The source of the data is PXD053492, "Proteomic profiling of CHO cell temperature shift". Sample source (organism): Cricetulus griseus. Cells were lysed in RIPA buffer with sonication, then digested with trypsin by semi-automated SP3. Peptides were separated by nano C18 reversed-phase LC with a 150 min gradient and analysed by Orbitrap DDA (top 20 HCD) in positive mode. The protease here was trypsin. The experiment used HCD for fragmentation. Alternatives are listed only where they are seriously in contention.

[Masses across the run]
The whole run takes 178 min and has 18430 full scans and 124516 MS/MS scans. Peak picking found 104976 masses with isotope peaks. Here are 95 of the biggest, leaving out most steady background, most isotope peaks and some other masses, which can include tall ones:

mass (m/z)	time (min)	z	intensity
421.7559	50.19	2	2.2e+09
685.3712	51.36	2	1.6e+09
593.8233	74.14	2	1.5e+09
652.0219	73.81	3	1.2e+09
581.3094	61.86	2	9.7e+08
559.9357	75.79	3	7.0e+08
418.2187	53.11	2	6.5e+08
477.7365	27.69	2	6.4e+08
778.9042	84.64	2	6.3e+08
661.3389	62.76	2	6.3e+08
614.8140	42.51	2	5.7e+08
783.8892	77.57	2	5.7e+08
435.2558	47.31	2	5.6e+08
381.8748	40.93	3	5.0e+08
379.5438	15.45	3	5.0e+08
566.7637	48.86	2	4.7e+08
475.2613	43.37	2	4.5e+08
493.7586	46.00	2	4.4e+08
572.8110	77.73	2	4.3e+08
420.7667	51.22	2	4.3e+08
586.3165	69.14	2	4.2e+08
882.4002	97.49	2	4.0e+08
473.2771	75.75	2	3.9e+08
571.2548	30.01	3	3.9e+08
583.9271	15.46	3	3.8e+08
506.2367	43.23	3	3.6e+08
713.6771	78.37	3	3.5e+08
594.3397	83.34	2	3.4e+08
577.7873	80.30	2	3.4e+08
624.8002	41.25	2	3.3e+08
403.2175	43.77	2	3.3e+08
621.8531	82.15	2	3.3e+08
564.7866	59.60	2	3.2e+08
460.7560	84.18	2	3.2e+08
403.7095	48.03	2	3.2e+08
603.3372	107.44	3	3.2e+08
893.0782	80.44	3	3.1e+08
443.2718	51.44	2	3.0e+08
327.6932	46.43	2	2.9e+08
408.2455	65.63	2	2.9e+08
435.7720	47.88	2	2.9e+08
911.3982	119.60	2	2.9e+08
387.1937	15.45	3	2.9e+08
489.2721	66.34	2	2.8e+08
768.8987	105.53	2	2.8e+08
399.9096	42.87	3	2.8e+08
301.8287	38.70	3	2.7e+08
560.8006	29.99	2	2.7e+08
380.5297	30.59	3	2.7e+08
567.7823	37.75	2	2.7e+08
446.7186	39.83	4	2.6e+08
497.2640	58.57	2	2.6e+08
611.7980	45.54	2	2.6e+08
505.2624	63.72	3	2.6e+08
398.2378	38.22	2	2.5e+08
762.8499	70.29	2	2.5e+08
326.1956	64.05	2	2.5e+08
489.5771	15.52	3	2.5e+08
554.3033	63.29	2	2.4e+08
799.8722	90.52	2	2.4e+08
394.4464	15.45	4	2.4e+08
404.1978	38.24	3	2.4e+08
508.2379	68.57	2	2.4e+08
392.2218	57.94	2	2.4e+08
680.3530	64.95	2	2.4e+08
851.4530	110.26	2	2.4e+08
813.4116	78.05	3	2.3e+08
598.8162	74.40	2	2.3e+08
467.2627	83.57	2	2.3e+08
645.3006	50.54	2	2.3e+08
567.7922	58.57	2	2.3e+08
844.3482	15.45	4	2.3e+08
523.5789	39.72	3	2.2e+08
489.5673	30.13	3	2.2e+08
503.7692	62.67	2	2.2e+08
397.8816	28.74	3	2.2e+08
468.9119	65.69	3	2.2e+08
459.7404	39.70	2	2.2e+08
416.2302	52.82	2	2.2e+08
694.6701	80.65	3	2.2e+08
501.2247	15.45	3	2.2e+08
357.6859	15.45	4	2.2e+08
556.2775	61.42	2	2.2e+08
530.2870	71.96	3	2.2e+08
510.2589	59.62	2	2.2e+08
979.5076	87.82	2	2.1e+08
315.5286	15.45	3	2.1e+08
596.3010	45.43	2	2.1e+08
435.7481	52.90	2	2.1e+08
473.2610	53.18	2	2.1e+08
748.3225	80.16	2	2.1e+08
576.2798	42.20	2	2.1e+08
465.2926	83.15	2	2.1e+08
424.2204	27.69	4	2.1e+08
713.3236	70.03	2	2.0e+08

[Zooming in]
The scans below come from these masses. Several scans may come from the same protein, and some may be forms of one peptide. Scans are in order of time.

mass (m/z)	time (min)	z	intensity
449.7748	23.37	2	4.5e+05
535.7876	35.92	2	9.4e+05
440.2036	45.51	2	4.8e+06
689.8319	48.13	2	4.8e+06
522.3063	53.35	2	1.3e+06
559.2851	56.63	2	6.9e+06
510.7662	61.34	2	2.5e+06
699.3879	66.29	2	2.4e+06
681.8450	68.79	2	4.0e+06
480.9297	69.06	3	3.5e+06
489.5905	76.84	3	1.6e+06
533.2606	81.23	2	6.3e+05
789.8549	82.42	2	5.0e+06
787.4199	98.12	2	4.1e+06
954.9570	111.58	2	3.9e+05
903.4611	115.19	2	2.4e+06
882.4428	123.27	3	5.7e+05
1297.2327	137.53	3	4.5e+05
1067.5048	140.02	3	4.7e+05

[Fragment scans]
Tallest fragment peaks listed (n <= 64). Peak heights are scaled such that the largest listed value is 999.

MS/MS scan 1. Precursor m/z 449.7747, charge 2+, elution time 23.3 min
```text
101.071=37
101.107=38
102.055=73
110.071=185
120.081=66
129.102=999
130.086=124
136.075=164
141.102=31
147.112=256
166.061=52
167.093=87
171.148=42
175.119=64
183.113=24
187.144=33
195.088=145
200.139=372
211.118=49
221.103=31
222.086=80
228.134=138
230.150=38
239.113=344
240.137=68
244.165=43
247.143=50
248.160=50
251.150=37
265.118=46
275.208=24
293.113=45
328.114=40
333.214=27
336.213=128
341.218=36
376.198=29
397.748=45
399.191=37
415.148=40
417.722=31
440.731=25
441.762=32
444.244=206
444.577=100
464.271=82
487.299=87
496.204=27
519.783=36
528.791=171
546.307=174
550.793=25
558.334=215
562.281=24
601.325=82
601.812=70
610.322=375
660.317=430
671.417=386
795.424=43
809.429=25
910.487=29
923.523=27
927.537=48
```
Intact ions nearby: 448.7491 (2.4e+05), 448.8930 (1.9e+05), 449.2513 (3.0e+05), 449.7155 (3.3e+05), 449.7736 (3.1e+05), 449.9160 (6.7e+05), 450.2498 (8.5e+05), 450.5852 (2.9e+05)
Assignments: 101.11: immonium K; 175.12: y(1)+; 200.14: a(2)+; 228.13: b(2)+; 336.21: y(6)++; 341.22: b(3)+; 487.30: y(4)+; 558.33: y(5)+; 671.42: y(6)+
Best match: NILASKPR
Reliability: 98%

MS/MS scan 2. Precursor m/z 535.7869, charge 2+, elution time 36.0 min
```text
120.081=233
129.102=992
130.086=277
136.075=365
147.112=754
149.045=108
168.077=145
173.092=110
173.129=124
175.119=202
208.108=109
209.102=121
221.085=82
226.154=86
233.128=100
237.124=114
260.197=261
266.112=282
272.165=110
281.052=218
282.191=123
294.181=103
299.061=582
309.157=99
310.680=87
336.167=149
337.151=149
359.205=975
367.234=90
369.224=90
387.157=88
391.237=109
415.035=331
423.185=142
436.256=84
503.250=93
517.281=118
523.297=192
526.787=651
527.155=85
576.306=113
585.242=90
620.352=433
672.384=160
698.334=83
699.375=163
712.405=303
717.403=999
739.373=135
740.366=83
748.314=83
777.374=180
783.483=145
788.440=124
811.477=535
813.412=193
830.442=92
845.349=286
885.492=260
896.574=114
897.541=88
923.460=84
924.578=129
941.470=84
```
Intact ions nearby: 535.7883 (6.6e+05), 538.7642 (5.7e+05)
Assignments: 168.08: b(2)-H2O+; 175.12: y(1)+; 266.11: b(3)-NH3+; 310.68: y(6)++; 336.17: b(4)-H2O+; 337.15: b(4)-NH3+; 359.21: y(7)++; 369.22: y(3)+; 517.28: int. PAPPPG; 523.30: y(5)+; 526.79: prec-H2O++; 620.35: y(6)+; 717.40: y(7)+; 788.44: y(8)+; 885.49: y(9)+
Best match: QGPAPPPGPPR
Reliability: 99%

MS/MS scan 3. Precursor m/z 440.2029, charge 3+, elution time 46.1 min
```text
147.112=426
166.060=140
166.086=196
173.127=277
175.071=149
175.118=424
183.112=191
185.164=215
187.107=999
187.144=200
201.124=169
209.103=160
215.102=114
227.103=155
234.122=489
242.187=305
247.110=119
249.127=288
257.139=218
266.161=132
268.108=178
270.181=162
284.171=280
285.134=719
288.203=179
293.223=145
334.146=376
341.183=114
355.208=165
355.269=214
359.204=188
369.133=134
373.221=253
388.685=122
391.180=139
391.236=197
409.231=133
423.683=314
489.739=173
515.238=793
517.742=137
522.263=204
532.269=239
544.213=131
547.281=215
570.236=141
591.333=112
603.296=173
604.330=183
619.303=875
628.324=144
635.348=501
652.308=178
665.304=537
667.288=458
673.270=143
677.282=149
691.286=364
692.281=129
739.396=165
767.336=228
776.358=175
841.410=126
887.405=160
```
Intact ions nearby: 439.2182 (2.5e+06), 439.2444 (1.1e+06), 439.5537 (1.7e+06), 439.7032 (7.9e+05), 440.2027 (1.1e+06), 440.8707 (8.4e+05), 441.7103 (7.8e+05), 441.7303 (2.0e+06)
Assignments: 147.11: y(1)+; 257.14: a(2)+; 266.16: y(2)-H2O+; 284.17: y(2)+; 285.13: b(2)+; 355.21: y(3)+; 369.13: int. C[+57.0215]AH; 391.18: y(10)+++; 515.24: y(4)+; 517.74: y(9)++; 628.32: y(5)+; 673.27: b(6)-H2O+; 691.29: b(6)+; 887.41: y(8)+
Best match: FHFGDSLC[+57.0215]AHK
Reliability: 99%

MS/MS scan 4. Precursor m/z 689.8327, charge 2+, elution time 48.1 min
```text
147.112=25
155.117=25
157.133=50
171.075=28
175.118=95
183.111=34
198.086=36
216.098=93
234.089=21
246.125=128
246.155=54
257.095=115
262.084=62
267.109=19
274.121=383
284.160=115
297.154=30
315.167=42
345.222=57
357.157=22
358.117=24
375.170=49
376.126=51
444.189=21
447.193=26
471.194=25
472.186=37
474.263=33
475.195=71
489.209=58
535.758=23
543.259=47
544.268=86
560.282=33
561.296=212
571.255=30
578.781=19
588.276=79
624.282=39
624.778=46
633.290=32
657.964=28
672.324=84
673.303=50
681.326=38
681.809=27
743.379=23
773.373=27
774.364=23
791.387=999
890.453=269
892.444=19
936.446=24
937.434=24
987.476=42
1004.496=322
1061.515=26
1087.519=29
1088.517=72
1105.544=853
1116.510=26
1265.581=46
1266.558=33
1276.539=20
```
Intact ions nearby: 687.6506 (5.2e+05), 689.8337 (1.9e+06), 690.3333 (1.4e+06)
Assignments: 175.12: y(1)+; 198.09: int. TN-H2O; 216.10: int. TN; 234.09: int. C[+57.0215]T-CO; 246.13: a(2)+; 246.16: y(2)+; 262.08: int. C[+57.0215]T; 274.12: b(2)+; 297.15: int. TNV-H2O; 315.17: int. TNV; 345.22: y(3)+; 357.16: b(3)-H2O+; 358.12: int. C[+57.0215]TN-H2O; 375.17: b(3)+; 376.13: int. C[+57.0215]TN; 472.19: b(4)-NH3+; 474.26: y(4)+; 475.20: int. C[+57.0215]TNV; 489.21: b(4)+; 544.27: y(5)-NH3+; 560.28: a(5)+; 561.30: y(5)+; 571.26: b(5)-NH3+; 588.28: b(5)+; 624.28: y(11)-H2O++; 624.78: y(11)-NH3++; 633.29: y(11)++; 672.32: y(6)-H2O+; 681.33: prec-NH3++; 773.37: y(7)-H2O+; 774.36: y(7)-NH3+; 791.39: y(7)+; 890.45: y(8)+; 987.48: y(9)-NH3+; 1004.50: y(9)+; 1088.52: y(10)-NH3+; 1105.54: y(10)+; 1265.58: y(11)+
Best match: LC[+57.0215]TNVTESEVAR
Reliability: 99%

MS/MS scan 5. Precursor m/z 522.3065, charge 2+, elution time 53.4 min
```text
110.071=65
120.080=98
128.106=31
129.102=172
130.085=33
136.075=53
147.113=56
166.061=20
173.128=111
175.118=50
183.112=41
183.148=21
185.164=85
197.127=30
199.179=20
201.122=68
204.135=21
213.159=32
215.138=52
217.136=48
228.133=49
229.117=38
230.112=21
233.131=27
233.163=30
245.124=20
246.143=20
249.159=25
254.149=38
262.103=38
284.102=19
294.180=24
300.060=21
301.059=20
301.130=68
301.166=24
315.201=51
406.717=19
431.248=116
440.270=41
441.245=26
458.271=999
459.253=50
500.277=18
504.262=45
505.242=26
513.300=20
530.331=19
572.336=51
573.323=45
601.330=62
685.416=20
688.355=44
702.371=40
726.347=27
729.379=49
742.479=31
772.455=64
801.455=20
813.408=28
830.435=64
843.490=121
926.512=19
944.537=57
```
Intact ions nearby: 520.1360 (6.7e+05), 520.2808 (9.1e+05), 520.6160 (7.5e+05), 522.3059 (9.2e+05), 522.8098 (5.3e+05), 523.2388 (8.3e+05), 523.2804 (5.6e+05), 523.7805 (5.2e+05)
Assignments: 129.10: y(1)-H2O+; 130.09: y(1)-NH3+; 147.11: y(1)+; 173.13: a(2)+; 183.11: b(2)-H2O+; 201.12: b(2)+; 254.15: b(3)-H2O+; 315.20: y(3)+; 441.25: y(5)-H2O+; 459.25: y(5)+; 513.30: prec-H2O++; 572.34: y(6)+; 685.42: y(7)+; 772.46: y(8)+; 843.49: y(9)+; 926.51: y(10)-H2O+; 944.54: y(10)+
Best match: VTASLLGSPAK
Reliability: 99%

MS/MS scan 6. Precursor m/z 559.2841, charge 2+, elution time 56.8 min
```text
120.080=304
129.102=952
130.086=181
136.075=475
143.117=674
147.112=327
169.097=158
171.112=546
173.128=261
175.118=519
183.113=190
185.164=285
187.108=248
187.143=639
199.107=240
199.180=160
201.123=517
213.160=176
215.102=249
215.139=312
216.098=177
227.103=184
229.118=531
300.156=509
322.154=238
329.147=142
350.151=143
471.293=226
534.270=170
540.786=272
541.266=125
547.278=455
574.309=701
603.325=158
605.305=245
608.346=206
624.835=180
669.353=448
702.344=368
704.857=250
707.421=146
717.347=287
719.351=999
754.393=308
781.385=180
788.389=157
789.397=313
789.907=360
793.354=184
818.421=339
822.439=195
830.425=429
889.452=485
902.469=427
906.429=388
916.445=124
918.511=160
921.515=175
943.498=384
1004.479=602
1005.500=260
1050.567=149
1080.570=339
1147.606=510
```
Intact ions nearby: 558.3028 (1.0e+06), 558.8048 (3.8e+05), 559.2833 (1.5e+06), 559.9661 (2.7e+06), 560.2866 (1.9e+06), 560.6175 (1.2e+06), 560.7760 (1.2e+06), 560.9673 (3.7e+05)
Assignments: 175.12: y(1)+; 201.12: a(2)+; 229.12: b(2)+; 300.16: b(3)+; 534.27: y(4)+; 605.31: y(5)+; 719.35: y(6)+; 818.42: y(7)+; 889.45: y(8)+; 1004.48: y(9)+
Best match: IDAVNAEMVR
Reliability: 99%
Probable co-eluting peptide: VDTNTPEVDVHGPGLK/3 at m/z 559.95, with 147.11: y(1)+; 215.10: b(2)+; 471.29: y(5)+; 608.35: y(6)+; 707.42: y(7)+; 822.44: y(8)+; 921.52: y(9)+; 1147.61: y(11)+

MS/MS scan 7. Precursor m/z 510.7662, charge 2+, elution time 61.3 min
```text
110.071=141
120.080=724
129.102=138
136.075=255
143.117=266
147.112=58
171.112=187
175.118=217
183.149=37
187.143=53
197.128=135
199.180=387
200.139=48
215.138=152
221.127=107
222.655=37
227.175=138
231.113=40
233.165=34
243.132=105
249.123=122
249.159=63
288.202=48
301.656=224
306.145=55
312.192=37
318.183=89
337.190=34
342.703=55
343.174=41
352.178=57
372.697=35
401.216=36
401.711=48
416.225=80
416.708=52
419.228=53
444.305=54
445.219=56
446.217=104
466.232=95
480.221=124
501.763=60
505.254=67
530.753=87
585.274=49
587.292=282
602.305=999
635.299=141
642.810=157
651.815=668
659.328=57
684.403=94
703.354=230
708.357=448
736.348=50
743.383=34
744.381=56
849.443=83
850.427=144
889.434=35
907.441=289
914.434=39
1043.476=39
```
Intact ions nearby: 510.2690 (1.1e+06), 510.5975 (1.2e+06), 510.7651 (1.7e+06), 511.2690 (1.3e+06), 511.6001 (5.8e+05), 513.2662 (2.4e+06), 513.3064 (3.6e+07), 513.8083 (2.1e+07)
Assignments: 120.08: immonium F; 143.12: a(2)+; 171.11: b(2)+; 175.12: y(1)+; 221.13: int. FT-CO; 231.11: int. FT-H2O; 249.12: int. FT; 301.66: y(5)++; 306.15: int. GFT; 318.18: b(3)+; 343.17: y(6)-H2O++; 352.18: y(6)++; 401.22: b(4)-H2O+; 416.71: y(7)-H2O++; 419.23: b(4)+; 445.22: y(8)-H2O++; 501.76: prec-H2O++; 505.25: y(4)+; 585.27: y(5)-NH3+; 602.31: y(5)+; 703.35: y(6)+; 850.43: y(7)+; 889.43: y(8)-H2O+; 907.44: y(8)+
Best match: LGFTPAMQR
Reliability: 99%

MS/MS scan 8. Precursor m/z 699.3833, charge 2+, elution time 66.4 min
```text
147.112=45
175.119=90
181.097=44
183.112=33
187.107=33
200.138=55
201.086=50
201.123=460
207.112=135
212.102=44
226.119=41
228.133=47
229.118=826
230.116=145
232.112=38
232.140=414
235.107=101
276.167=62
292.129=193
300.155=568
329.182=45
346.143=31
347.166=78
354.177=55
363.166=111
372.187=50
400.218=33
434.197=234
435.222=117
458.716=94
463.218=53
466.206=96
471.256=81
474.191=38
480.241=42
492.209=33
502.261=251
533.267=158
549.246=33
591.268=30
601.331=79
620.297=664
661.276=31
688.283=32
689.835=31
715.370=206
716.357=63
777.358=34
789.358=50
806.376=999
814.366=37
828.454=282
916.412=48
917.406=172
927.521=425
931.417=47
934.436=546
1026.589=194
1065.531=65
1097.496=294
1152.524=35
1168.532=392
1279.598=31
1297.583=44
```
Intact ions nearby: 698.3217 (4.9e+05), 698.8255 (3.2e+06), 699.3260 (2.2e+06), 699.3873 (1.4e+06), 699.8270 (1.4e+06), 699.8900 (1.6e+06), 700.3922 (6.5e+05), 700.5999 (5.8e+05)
Assignments: 175.12: y(1)+; 226.12: b(3)-H2O+; 276.17: y(2)+; 354.18: b(4)-H2O+; 372.19: b(4)+; 471.26: b(5)+; 502.26: y(4)+; 601.33: y(5)+; 715.37: y(6)+; 828.45: y(7)+; 927.52: y(8)+; 1026.59: y(9)+
Best match: AATQVVLNVPETR
Reliability: 99%

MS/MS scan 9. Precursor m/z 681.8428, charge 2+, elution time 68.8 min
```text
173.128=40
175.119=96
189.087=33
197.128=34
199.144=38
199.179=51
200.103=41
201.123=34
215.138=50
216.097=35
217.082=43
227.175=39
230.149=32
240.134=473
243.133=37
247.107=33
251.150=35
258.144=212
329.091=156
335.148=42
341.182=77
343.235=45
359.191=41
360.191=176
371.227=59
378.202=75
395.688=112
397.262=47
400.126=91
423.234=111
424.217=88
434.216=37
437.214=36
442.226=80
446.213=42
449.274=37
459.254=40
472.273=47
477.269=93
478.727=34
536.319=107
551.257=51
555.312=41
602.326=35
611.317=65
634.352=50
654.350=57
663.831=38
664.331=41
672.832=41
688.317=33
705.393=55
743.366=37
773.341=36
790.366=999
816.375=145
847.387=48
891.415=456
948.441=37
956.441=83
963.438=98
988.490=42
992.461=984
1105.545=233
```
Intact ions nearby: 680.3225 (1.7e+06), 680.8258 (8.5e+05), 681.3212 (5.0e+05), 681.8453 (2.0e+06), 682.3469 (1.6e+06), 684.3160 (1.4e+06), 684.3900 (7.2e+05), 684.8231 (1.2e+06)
Assignments: 173.13: int. SI-CO; 175.12: y(1)+; 197.13: int. IT-H2O; 199.14: int. VV; 199.18: int. II-CO; 201.12: int. SI; 215.14: int. IT; 227.18: int. II; 230.15: a(3)+; 240.13: b(3)-H2O+; 258.14: b(3)+; 335.15: y(2)+; 343.24: a(4)+; 371.23: b(4)+; 395.69: y(6)++; 434.22: y(3)+; 446.21: y(7)++; 472.27: b(5)+; 555.31: b(6)-H2O+; 773.34: y(6)-NH3+; 790.37: y(6)+; 891.42: y(7)+; 992.46: y(8)+; 1105.55: y(9)+
Best match: GSIITTPC[+57.0215]VVC[+57.0215]R
Reliability: 99%

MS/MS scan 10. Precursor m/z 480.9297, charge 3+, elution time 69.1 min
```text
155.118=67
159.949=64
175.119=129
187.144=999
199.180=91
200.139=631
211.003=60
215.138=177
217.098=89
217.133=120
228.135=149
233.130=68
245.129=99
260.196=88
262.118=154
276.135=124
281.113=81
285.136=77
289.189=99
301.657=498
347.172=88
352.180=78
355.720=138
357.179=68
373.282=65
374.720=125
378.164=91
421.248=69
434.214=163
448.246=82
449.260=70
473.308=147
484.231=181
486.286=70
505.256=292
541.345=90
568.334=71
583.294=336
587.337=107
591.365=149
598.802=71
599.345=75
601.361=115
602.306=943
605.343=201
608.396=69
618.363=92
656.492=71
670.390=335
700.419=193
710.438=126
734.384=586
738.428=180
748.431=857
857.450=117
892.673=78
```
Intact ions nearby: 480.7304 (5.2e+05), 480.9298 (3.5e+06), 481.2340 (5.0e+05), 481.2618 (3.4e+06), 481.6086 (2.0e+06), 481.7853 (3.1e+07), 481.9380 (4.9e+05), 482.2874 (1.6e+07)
Compared with scan 7, the neutral mass is about 420.25 Da heavier. Shared peaks include scan 7's y(1)+, y(4)+, y(5)+, y(5)++ and y(6)++. Moved by the same mass: scan 7's b(2)+ to 591.37 (b(6)+ here), b(3)+ to 738.43 (b(7)+ here).
Assignments: 175.12: y(1)+; 199.18: a(2)+; 228.14: int. GLG; 301.66: y(5)++; 352.18: y(6)++; 434.21: y(3)+; 505.26: y(4)+; 591.37: b(6)+; 598.80: y(11)-H2O++; 602.31: y(5)+; 710.44: a(7)+; 738.43: b(7)+
Best match: ILHGLGFTPAMQR
Reliability: 99%
Probable co-eluting peptide: TIFQAIAAK/2 at m/z 481.79, with 215.14: b(2)+; 289.19: y(3)+; 473.31: y(5)+; 601.36: y(6)+; 748.43: y(7)+

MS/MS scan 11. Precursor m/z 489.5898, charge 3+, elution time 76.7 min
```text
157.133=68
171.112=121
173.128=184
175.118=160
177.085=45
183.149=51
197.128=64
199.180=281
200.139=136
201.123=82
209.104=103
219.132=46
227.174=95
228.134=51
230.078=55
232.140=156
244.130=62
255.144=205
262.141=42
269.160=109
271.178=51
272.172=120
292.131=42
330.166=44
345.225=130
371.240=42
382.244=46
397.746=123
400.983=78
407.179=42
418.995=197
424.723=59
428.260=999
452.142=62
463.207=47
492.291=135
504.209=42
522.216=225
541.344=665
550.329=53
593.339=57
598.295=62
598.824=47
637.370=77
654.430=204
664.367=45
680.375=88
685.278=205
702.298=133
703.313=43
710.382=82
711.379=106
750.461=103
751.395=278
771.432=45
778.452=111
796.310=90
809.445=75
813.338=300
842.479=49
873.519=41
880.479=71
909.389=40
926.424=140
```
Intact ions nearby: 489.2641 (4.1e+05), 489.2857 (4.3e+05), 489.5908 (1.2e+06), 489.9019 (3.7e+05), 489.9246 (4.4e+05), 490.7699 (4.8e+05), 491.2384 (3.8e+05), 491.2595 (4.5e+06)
Assignments: 171.11: int. LG; 175.12: y(1)+; 197.13: int. VP; 199.18: int. IL-CO; 227.17: int. IL; 244.13: b(2)+; 255.14: y(2)-NH3+; 271.18: y(5)++; 272.17: y(2)+; 292.13: int. YQ; 371.24: y(3)+; 407.18: b(6)++; 428.26: y(4)+; 504.21: b(4)-H2O+; 522.22: b(4)+; 541.34: y(5)+; 598.30: b(10)++; 654.43: y(6)+; 685.28: b(5)+; 796.31: b(6)-NH3+; 813.34: b(6)+; 909.39: b(7)-NH3+; 926.42: b(7)+
Best match: KDDYYQILGVPR
Reliability: 99%

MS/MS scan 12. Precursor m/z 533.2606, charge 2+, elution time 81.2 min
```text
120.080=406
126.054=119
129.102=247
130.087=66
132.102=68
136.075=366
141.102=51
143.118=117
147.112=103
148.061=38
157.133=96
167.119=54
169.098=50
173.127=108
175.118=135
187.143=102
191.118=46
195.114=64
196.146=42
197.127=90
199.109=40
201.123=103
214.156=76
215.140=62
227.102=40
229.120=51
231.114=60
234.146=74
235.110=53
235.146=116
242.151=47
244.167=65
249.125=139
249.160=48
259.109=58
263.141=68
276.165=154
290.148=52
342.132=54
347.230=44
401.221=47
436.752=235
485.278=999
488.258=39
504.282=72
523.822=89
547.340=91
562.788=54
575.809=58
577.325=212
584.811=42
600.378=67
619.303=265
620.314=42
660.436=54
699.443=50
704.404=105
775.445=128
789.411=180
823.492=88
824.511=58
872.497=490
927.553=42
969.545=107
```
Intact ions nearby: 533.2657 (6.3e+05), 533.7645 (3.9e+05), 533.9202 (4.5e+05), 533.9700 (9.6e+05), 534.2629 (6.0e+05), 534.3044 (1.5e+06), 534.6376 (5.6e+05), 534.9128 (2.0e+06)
Assignments: 120.08: immonium F; 175.12: y(1)+; 249.13: a(2)+; 259.11: b(2)-H2O+; 276.17: y(2)+; 504.28: y(4)+; 619.30: y(5)+; 789.41: y(7)+
Best match: EFGIDLDTR
Reliability: 85%
Next best: something unlisted, probability 15%

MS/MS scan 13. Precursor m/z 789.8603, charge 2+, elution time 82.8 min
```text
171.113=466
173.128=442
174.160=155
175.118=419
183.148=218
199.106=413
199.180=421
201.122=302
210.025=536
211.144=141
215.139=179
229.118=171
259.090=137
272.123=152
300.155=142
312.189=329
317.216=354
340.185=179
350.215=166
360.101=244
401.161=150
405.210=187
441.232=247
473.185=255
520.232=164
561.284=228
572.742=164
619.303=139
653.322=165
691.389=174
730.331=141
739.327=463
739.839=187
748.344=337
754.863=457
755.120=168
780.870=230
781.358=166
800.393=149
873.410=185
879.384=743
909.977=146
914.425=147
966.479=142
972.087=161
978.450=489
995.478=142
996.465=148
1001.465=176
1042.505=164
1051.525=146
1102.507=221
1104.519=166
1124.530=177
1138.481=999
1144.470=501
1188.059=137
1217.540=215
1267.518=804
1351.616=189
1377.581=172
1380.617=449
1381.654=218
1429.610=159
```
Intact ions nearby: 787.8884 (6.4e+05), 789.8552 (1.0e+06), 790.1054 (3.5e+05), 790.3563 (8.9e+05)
Assignments: 171.11: a(2)+; 175.12: y(1)+; 183.15: int. PL-CO; 199.11: b(2)+; 201.12: int. EV-CO; 211.14: int. PL; 229.12: int. EV; 312.19: b(3)+; 340.19: int. PLE; 405.21: y(3)+; 441.23: b(4)+; 520.23: y(4)+; 619.30: y(5)+; 730.33: y(6)-H2O+; 739.33: y(12)++; 748.34: y(6)+; 879.38: y(7)+; 978.45: y(8)+; 1138.48: y(9)+; 1267.52: y(10)+; 1380.62: y(11)+
Best match: TPLEC[+57.0215]VMEVDTER
Reliability: 99%

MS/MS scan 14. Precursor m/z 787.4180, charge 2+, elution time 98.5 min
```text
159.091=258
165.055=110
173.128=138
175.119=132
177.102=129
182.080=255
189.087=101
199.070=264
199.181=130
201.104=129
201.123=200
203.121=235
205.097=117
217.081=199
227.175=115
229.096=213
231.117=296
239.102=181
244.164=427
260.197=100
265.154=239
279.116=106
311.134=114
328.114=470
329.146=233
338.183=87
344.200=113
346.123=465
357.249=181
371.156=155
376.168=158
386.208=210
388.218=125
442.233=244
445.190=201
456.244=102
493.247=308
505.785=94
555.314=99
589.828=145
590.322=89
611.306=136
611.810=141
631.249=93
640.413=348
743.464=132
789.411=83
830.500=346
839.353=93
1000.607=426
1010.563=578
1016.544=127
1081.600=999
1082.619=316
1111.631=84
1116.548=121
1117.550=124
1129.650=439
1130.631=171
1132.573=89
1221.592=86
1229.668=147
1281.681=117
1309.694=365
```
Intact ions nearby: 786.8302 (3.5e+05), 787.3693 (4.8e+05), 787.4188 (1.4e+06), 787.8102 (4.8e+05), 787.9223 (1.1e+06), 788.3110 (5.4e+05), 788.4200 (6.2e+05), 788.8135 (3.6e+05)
Assignments: 189.09: a(2)+; 199.07: b(2)-H2O+; 217.08: b(2)+; 244.16: y(2)+; 328.11: b(3)-H2O+; 346.12: b(3)+; 357.25: y(3)+; 445.19: b(4)+; 631.25: b(6)+; 743.46: y(7)+; 830.50: y(8)+; 1000.61: y(10)+; 1111.63: y(11)-H2O+; 1129.65: y(11)+
Best match: DTEVEGLSATTLLPK
Reliability: 99%
Probable co-eluting peptide: RVIISAPSADAPMFV/2 at m/z 787.42, with 265.15: y(2)+; 493.25: y(4)+; 640.41: b(6)+; 1010.56: b(10)+; 1081.60: b(11)+; 1309.69: b(13)+

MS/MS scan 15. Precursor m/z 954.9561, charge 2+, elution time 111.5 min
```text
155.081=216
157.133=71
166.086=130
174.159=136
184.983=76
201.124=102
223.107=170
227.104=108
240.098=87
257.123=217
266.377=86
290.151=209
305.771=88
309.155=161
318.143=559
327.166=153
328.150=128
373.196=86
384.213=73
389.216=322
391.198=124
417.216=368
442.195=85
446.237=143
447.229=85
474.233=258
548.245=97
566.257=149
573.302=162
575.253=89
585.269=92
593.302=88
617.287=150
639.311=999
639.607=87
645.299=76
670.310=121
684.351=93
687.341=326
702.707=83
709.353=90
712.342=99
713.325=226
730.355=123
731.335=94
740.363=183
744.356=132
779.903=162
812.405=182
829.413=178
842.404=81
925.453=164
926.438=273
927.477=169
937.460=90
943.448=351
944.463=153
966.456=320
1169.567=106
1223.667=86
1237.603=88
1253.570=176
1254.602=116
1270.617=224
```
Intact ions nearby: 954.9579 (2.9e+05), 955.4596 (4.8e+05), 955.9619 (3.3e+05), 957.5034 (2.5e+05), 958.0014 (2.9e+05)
Assignments: 155.08: int. PG; 166.09: y(1)+; 223.11: y(2)+; 227.10: int. PE; 240.10: b(2)-NH3+; 257.12: b(2)+; 309.16: int. QPT-H2O; 318.14: int. PGY; 327.17: int. QPT; 328.15: int. PET; 417.22: int. PGYV; 442.20: int. NPET; 474.23: int. PTQF; 566.26: b(5)-NH3+; 573.30: int. PTQFV; 639.31: y(6)+; 687.34: int. PTQFVN; 712.34: b(6)-H2O+; 713.33: b(6)-NH3+; 730.36: b(6)+; 740.36: y(7)+; 812.41: b(7)-NH3+; 829.41: b(7)+; 925.45: b(8)-H2O+; 926.44: b(8)-NH3+; 943.45: b(8)+; 966.46: y(9)+; 1169.57: b(10)+; 1253.57: b(11)-NH3+; 1270.62: b(11)+
Best match: QQPTQFVNPETPGYVGF
Reliability: 99%

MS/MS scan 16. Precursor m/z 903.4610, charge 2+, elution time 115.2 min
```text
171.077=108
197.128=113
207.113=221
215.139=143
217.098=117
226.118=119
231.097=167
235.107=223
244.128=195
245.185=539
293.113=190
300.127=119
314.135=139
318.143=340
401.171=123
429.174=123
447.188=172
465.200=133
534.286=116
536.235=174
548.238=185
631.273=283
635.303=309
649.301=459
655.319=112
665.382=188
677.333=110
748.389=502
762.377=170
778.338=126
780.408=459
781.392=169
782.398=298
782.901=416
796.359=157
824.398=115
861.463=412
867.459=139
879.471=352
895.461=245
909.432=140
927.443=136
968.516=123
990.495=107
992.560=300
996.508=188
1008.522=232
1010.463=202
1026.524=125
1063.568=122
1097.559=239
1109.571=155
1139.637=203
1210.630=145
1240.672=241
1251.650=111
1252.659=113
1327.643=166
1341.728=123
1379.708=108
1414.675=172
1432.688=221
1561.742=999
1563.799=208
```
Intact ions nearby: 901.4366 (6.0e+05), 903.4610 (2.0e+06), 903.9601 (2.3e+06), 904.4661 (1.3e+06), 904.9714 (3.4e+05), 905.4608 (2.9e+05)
Assignments: 207.11: a(2)+; 217.10: b(2)-H2O+; 231.10: int. TE; 235.11: b(2)+; 244.13: int. DK; 245.19: y(2)+; 293.11: int. YE; 318.14: b(3)-H2O+; 447.19: b(4)-H2O+; 465.20: b(4)+; 536.24: int. DKYE; 548.24: b(5)-H2O+; 665.38: y(5)+; 780.41: y(6)+; 796.36: b(7)-H2O+; 861.46: y(7)-H2O+; 879.47: y(7)+; 909.43: b(8)-H2O+; 927.44: b(8)+; 992.56: y(8)+; 1008.52: b(9)-H2O+; 1026.52: b(9)+; 1139.64: y(9)+; 1240.67: y(10)+; 1251.65: b(11)-H2O+; 1252.66: b(11)-H2O+ isotope; 1341.73: y(11)+; 1414.68: b(12)-H2O+; 1432.69: b(12)+; 1561.74: b(13)+
Best match: FSTETTFLVDKYEIL
Reliability: 99%

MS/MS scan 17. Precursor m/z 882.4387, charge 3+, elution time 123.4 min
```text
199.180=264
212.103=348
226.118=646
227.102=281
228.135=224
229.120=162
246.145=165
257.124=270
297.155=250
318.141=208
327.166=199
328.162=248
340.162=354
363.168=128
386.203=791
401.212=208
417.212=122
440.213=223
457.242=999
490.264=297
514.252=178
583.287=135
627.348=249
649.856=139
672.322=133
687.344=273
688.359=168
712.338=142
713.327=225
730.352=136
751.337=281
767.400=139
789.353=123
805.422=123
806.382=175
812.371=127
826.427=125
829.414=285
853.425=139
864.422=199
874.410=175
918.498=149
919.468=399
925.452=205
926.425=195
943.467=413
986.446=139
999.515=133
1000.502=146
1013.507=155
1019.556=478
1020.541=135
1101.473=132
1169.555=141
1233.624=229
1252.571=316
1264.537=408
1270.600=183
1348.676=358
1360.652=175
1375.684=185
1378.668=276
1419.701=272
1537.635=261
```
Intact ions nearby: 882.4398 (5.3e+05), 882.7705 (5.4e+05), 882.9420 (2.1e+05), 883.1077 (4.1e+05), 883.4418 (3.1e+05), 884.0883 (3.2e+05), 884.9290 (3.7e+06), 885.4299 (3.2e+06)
Relative to scan 15, this peptide measures about 736.40 Da heavier. Shared peaks include that scan's b(2)+, b(6)+, b(7)+, b(8)+, b(10)+ and b(11)+. Shifted by that mass: scan 15's y(6)+ to 1375.68 (y(13)+ here).
Assignments: 228.14: y(2)-H2O+; 229.12: y(2)-NH3+; 246.15: y(2)+; 257.12: b(2)+; 327.17: int. QPT; 340.16: int. PNQ; 417.21: int. PGYV; 440.21: y(4)-NH3+; 457.24: y(4)+; 583.29: b(5)+; 687.34: int. PTQFVN; 712.34: b(6)-H2O+; 713.33: b(6)-NH3+; 730.35: b(6)+; 829.41: b(7)+; 925.45: b(8)-H2O+; 926.43: b(8)-NH3+; 943.47: b(8)+; 1169.56: b(10)+; 1252.57: b(11)-H2O+; 1270.60: b(11)+; 1375.68: y(13)+
Best match: QQPTQFVNPETPGYVGFANLPNQV
Reliability: 90%

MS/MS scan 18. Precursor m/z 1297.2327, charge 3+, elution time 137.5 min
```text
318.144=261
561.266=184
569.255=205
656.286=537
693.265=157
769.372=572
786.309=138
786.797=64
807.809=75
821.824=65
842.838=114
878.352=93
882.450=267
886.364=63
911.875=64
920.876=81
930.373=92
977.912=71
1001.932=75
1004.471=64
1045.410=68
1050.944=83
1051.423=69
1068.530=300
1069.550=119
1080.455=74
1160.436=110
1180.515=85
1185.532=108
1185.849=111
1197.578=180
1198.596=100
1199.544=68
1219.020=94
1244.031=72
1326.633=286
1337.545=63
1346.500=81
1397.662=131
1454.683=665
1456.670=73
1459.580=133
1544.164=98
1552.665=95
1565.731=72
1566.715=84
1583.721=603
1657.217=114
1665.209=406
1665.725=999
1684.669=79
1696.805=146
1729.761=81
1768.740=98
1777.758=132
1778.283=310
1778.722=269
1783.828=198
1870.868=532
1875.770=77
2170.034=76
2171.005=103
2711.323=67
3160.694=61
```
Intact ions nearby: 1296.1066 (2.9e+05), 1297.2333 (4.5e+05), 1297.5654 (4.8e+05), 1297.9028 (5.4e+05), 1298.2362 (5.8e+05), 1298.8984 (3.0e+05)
Assignments: 318.14: b(3)-H2O+; 561.27: b(5)+; 569.26: y(5)+; 656.29: y(6)+; 769.37: y(7)+; 882.45: y(8)+; 1045.41: b(17)-NH3++; 1068.53: y(9)+; 1197.58: y(10)+; 1326.63: y(11)+; 1397.66: y(12)+; 1454.68: y(13)+; 1552.67: b(26)-NH3++; 1565.73: y(14)-H2O+; 1566.72: y(14)-NH3+; 1583.72: y(14)+; 1665.21: y(28)++; 1696.81: y(15)+; 1768.74: y(30)-H2O++; 1777.76: y(30)++; 1783.83: y(16)+; 1870.87: y(17)+; 2170.03: y(19)+
Best match: YTAPQPEQC[+57.0215]MFHDDWISSIEGAEEWILSGSYDK
Reliability: 99%

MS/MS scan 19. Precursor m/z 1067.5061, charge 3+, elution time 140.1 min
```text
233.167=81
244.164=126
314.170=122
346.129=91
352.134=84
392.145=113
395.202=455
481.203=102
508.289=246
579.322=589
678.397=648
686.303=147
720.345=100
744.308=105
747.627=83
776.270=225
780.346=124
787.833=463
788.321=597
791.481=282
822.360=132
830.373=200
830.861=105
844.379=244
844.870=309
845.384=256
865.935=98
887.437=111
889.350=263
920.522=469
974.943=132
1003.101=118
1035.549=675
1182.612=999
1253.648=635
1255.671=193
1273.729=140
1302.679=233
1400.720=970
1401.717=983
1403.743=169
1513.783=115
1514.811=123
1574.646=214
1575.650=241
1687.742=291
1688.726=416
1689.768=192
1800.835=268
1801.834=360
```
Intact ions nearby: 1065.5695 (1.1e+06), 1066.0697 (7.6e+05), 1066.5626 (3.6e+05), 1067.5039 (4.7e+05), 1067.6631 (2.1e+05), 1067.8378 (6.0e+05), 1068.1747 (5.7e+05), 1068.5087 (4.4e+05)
Assignments: 314.17: b(3)+; 392.15: int. FDE; 395.20: y(3)+; 508.29: y(4)+; 579.32: y(5)+; 678.40: y(6)+; 686.30: b(6)+; 787.83: b(13)++; 791.48: y(7)+; 844.38: b(14)++; 920.52: y(8)+; 1035.55: y(9)+; 1182.61: y(10)+; 1253.65: y(11)+; 1400.72: y(12)+; 1401.72: y(12)+ isotope; 1513.78: y(13)+; 1574.65: b(13)+; 1575.65: b(13)+ isotope; 1687.74: b(14)+; 1800.84: b(15)+; 1801.83: b(15)+ isotope
Best match: ALEENEISEHC[+57.0215]FDLIFAFDEIVALGYR
Reliability: 99%

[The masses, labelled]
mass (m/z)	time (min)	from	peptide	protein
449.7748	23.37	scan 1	NILASKPR	Asf1b
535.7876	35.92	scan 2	QGPAPPPGPPR	Serine/threonine-protein kinase MRCK beta (A0A8C2MFE9)
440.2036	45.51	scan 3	FHFGDSLC[+57.0215]AHK	Pmpcb
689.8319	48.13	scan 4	LC[+57.0215]TNVTESEVAR	Pmpcb
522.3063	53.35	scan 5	VTASLLGSPAK	Serine/threonine-protein kinase MRCK beta (A0A8C2MFE9)
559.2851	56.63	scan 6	IDAVNAEMVR	Pmpcb
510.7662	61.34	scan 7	LGFTPAMQR	ATP-binding cassette sub-family F member 2 (A0A9J7H8T9)
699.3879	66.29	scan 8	AATQVVLNVPETR	Pmpcb
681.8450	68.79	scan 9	GSIITTPC[+57.0215]VVC[+57.0215]R	Dnaja3
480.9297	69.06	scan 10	ILHGLGFTPAMQR	ATP-binding cassette sub-family F member 2 (A0A9J7H8T9)
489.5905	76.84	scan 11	KDDYYQILGVPR	Dnaja3
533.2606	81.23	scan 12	EFGIDLDTR	ATP-binding cassette sub-family F member 2 (A0A9J7H8T9)
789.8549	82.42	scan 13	TPLEC[+57.0215]VMEVDTER	ATP-binding cassette sub-family F member 2 (A0A9J7H8T9)
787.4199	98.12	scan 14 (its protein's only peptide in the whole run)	DTEVEGLSATTLLPK	Rabac1 (rests on one peptide)
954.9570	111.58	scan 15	QQPTQFVNPETPGYVGF	Septin2
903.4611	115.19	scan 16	FSTETTFLVDKYEIL	Arcn1
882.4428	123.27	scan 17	QQPTQFVNPETPGYVGFANLPNQV	Septin2
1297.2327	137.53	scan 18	YTAPQPEQC[+57.0215]MFHDDWISSIEGAEEWILSGSYDK	Wdr12
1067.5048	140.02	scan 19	ALEENEISEHC[+57.0215]FDLIFAFDEIVALGYR	Arcn1

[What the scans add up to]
- Scans 2 and 5: 2 peptides of Serine/threonine-protein kinase MRCK beta (A0A8C2MFE9). These scans cover residues 1179-1189 and 1622-1632 of its 1714 residues.
- Scans 3, 4, 6 and 8: 4 peptides of Mitochondrial-processing peptidase subunit beta (Pmpcb, A0A8C2M9B3). These scans cover residues 47-59, 258-268, 388-399 and 442-451 of its 489 residues.
- Scans 7, 10, 12 and 13: 4 peptides of ATP-binding cassette sub-family F member 2 (LOC100760577, A0A9J7H8T9). These scans cover residues 159-171, 213-225 and 419-427 of its 625 residues.
- Scans 9 and 11: 2 peptides of DnaJ homolog subfamily A member 3, mitochondrial (Dnaja3, A0A8C2QMJ0). These scans cover residues 91-102 and 282-293 of its 480 residues.
- Scans 15 and 17: 2 peptides of Septin (Septin2, A0A8C2LWT2). These scans cover residues 4-27 of its 361 residues.
- Scans 16 and 19: 2 peptides of Coatomer subunit delta (Arcn1, G3I5S7). These scans cover residues 96-122 and 497-511 of its 511 residues.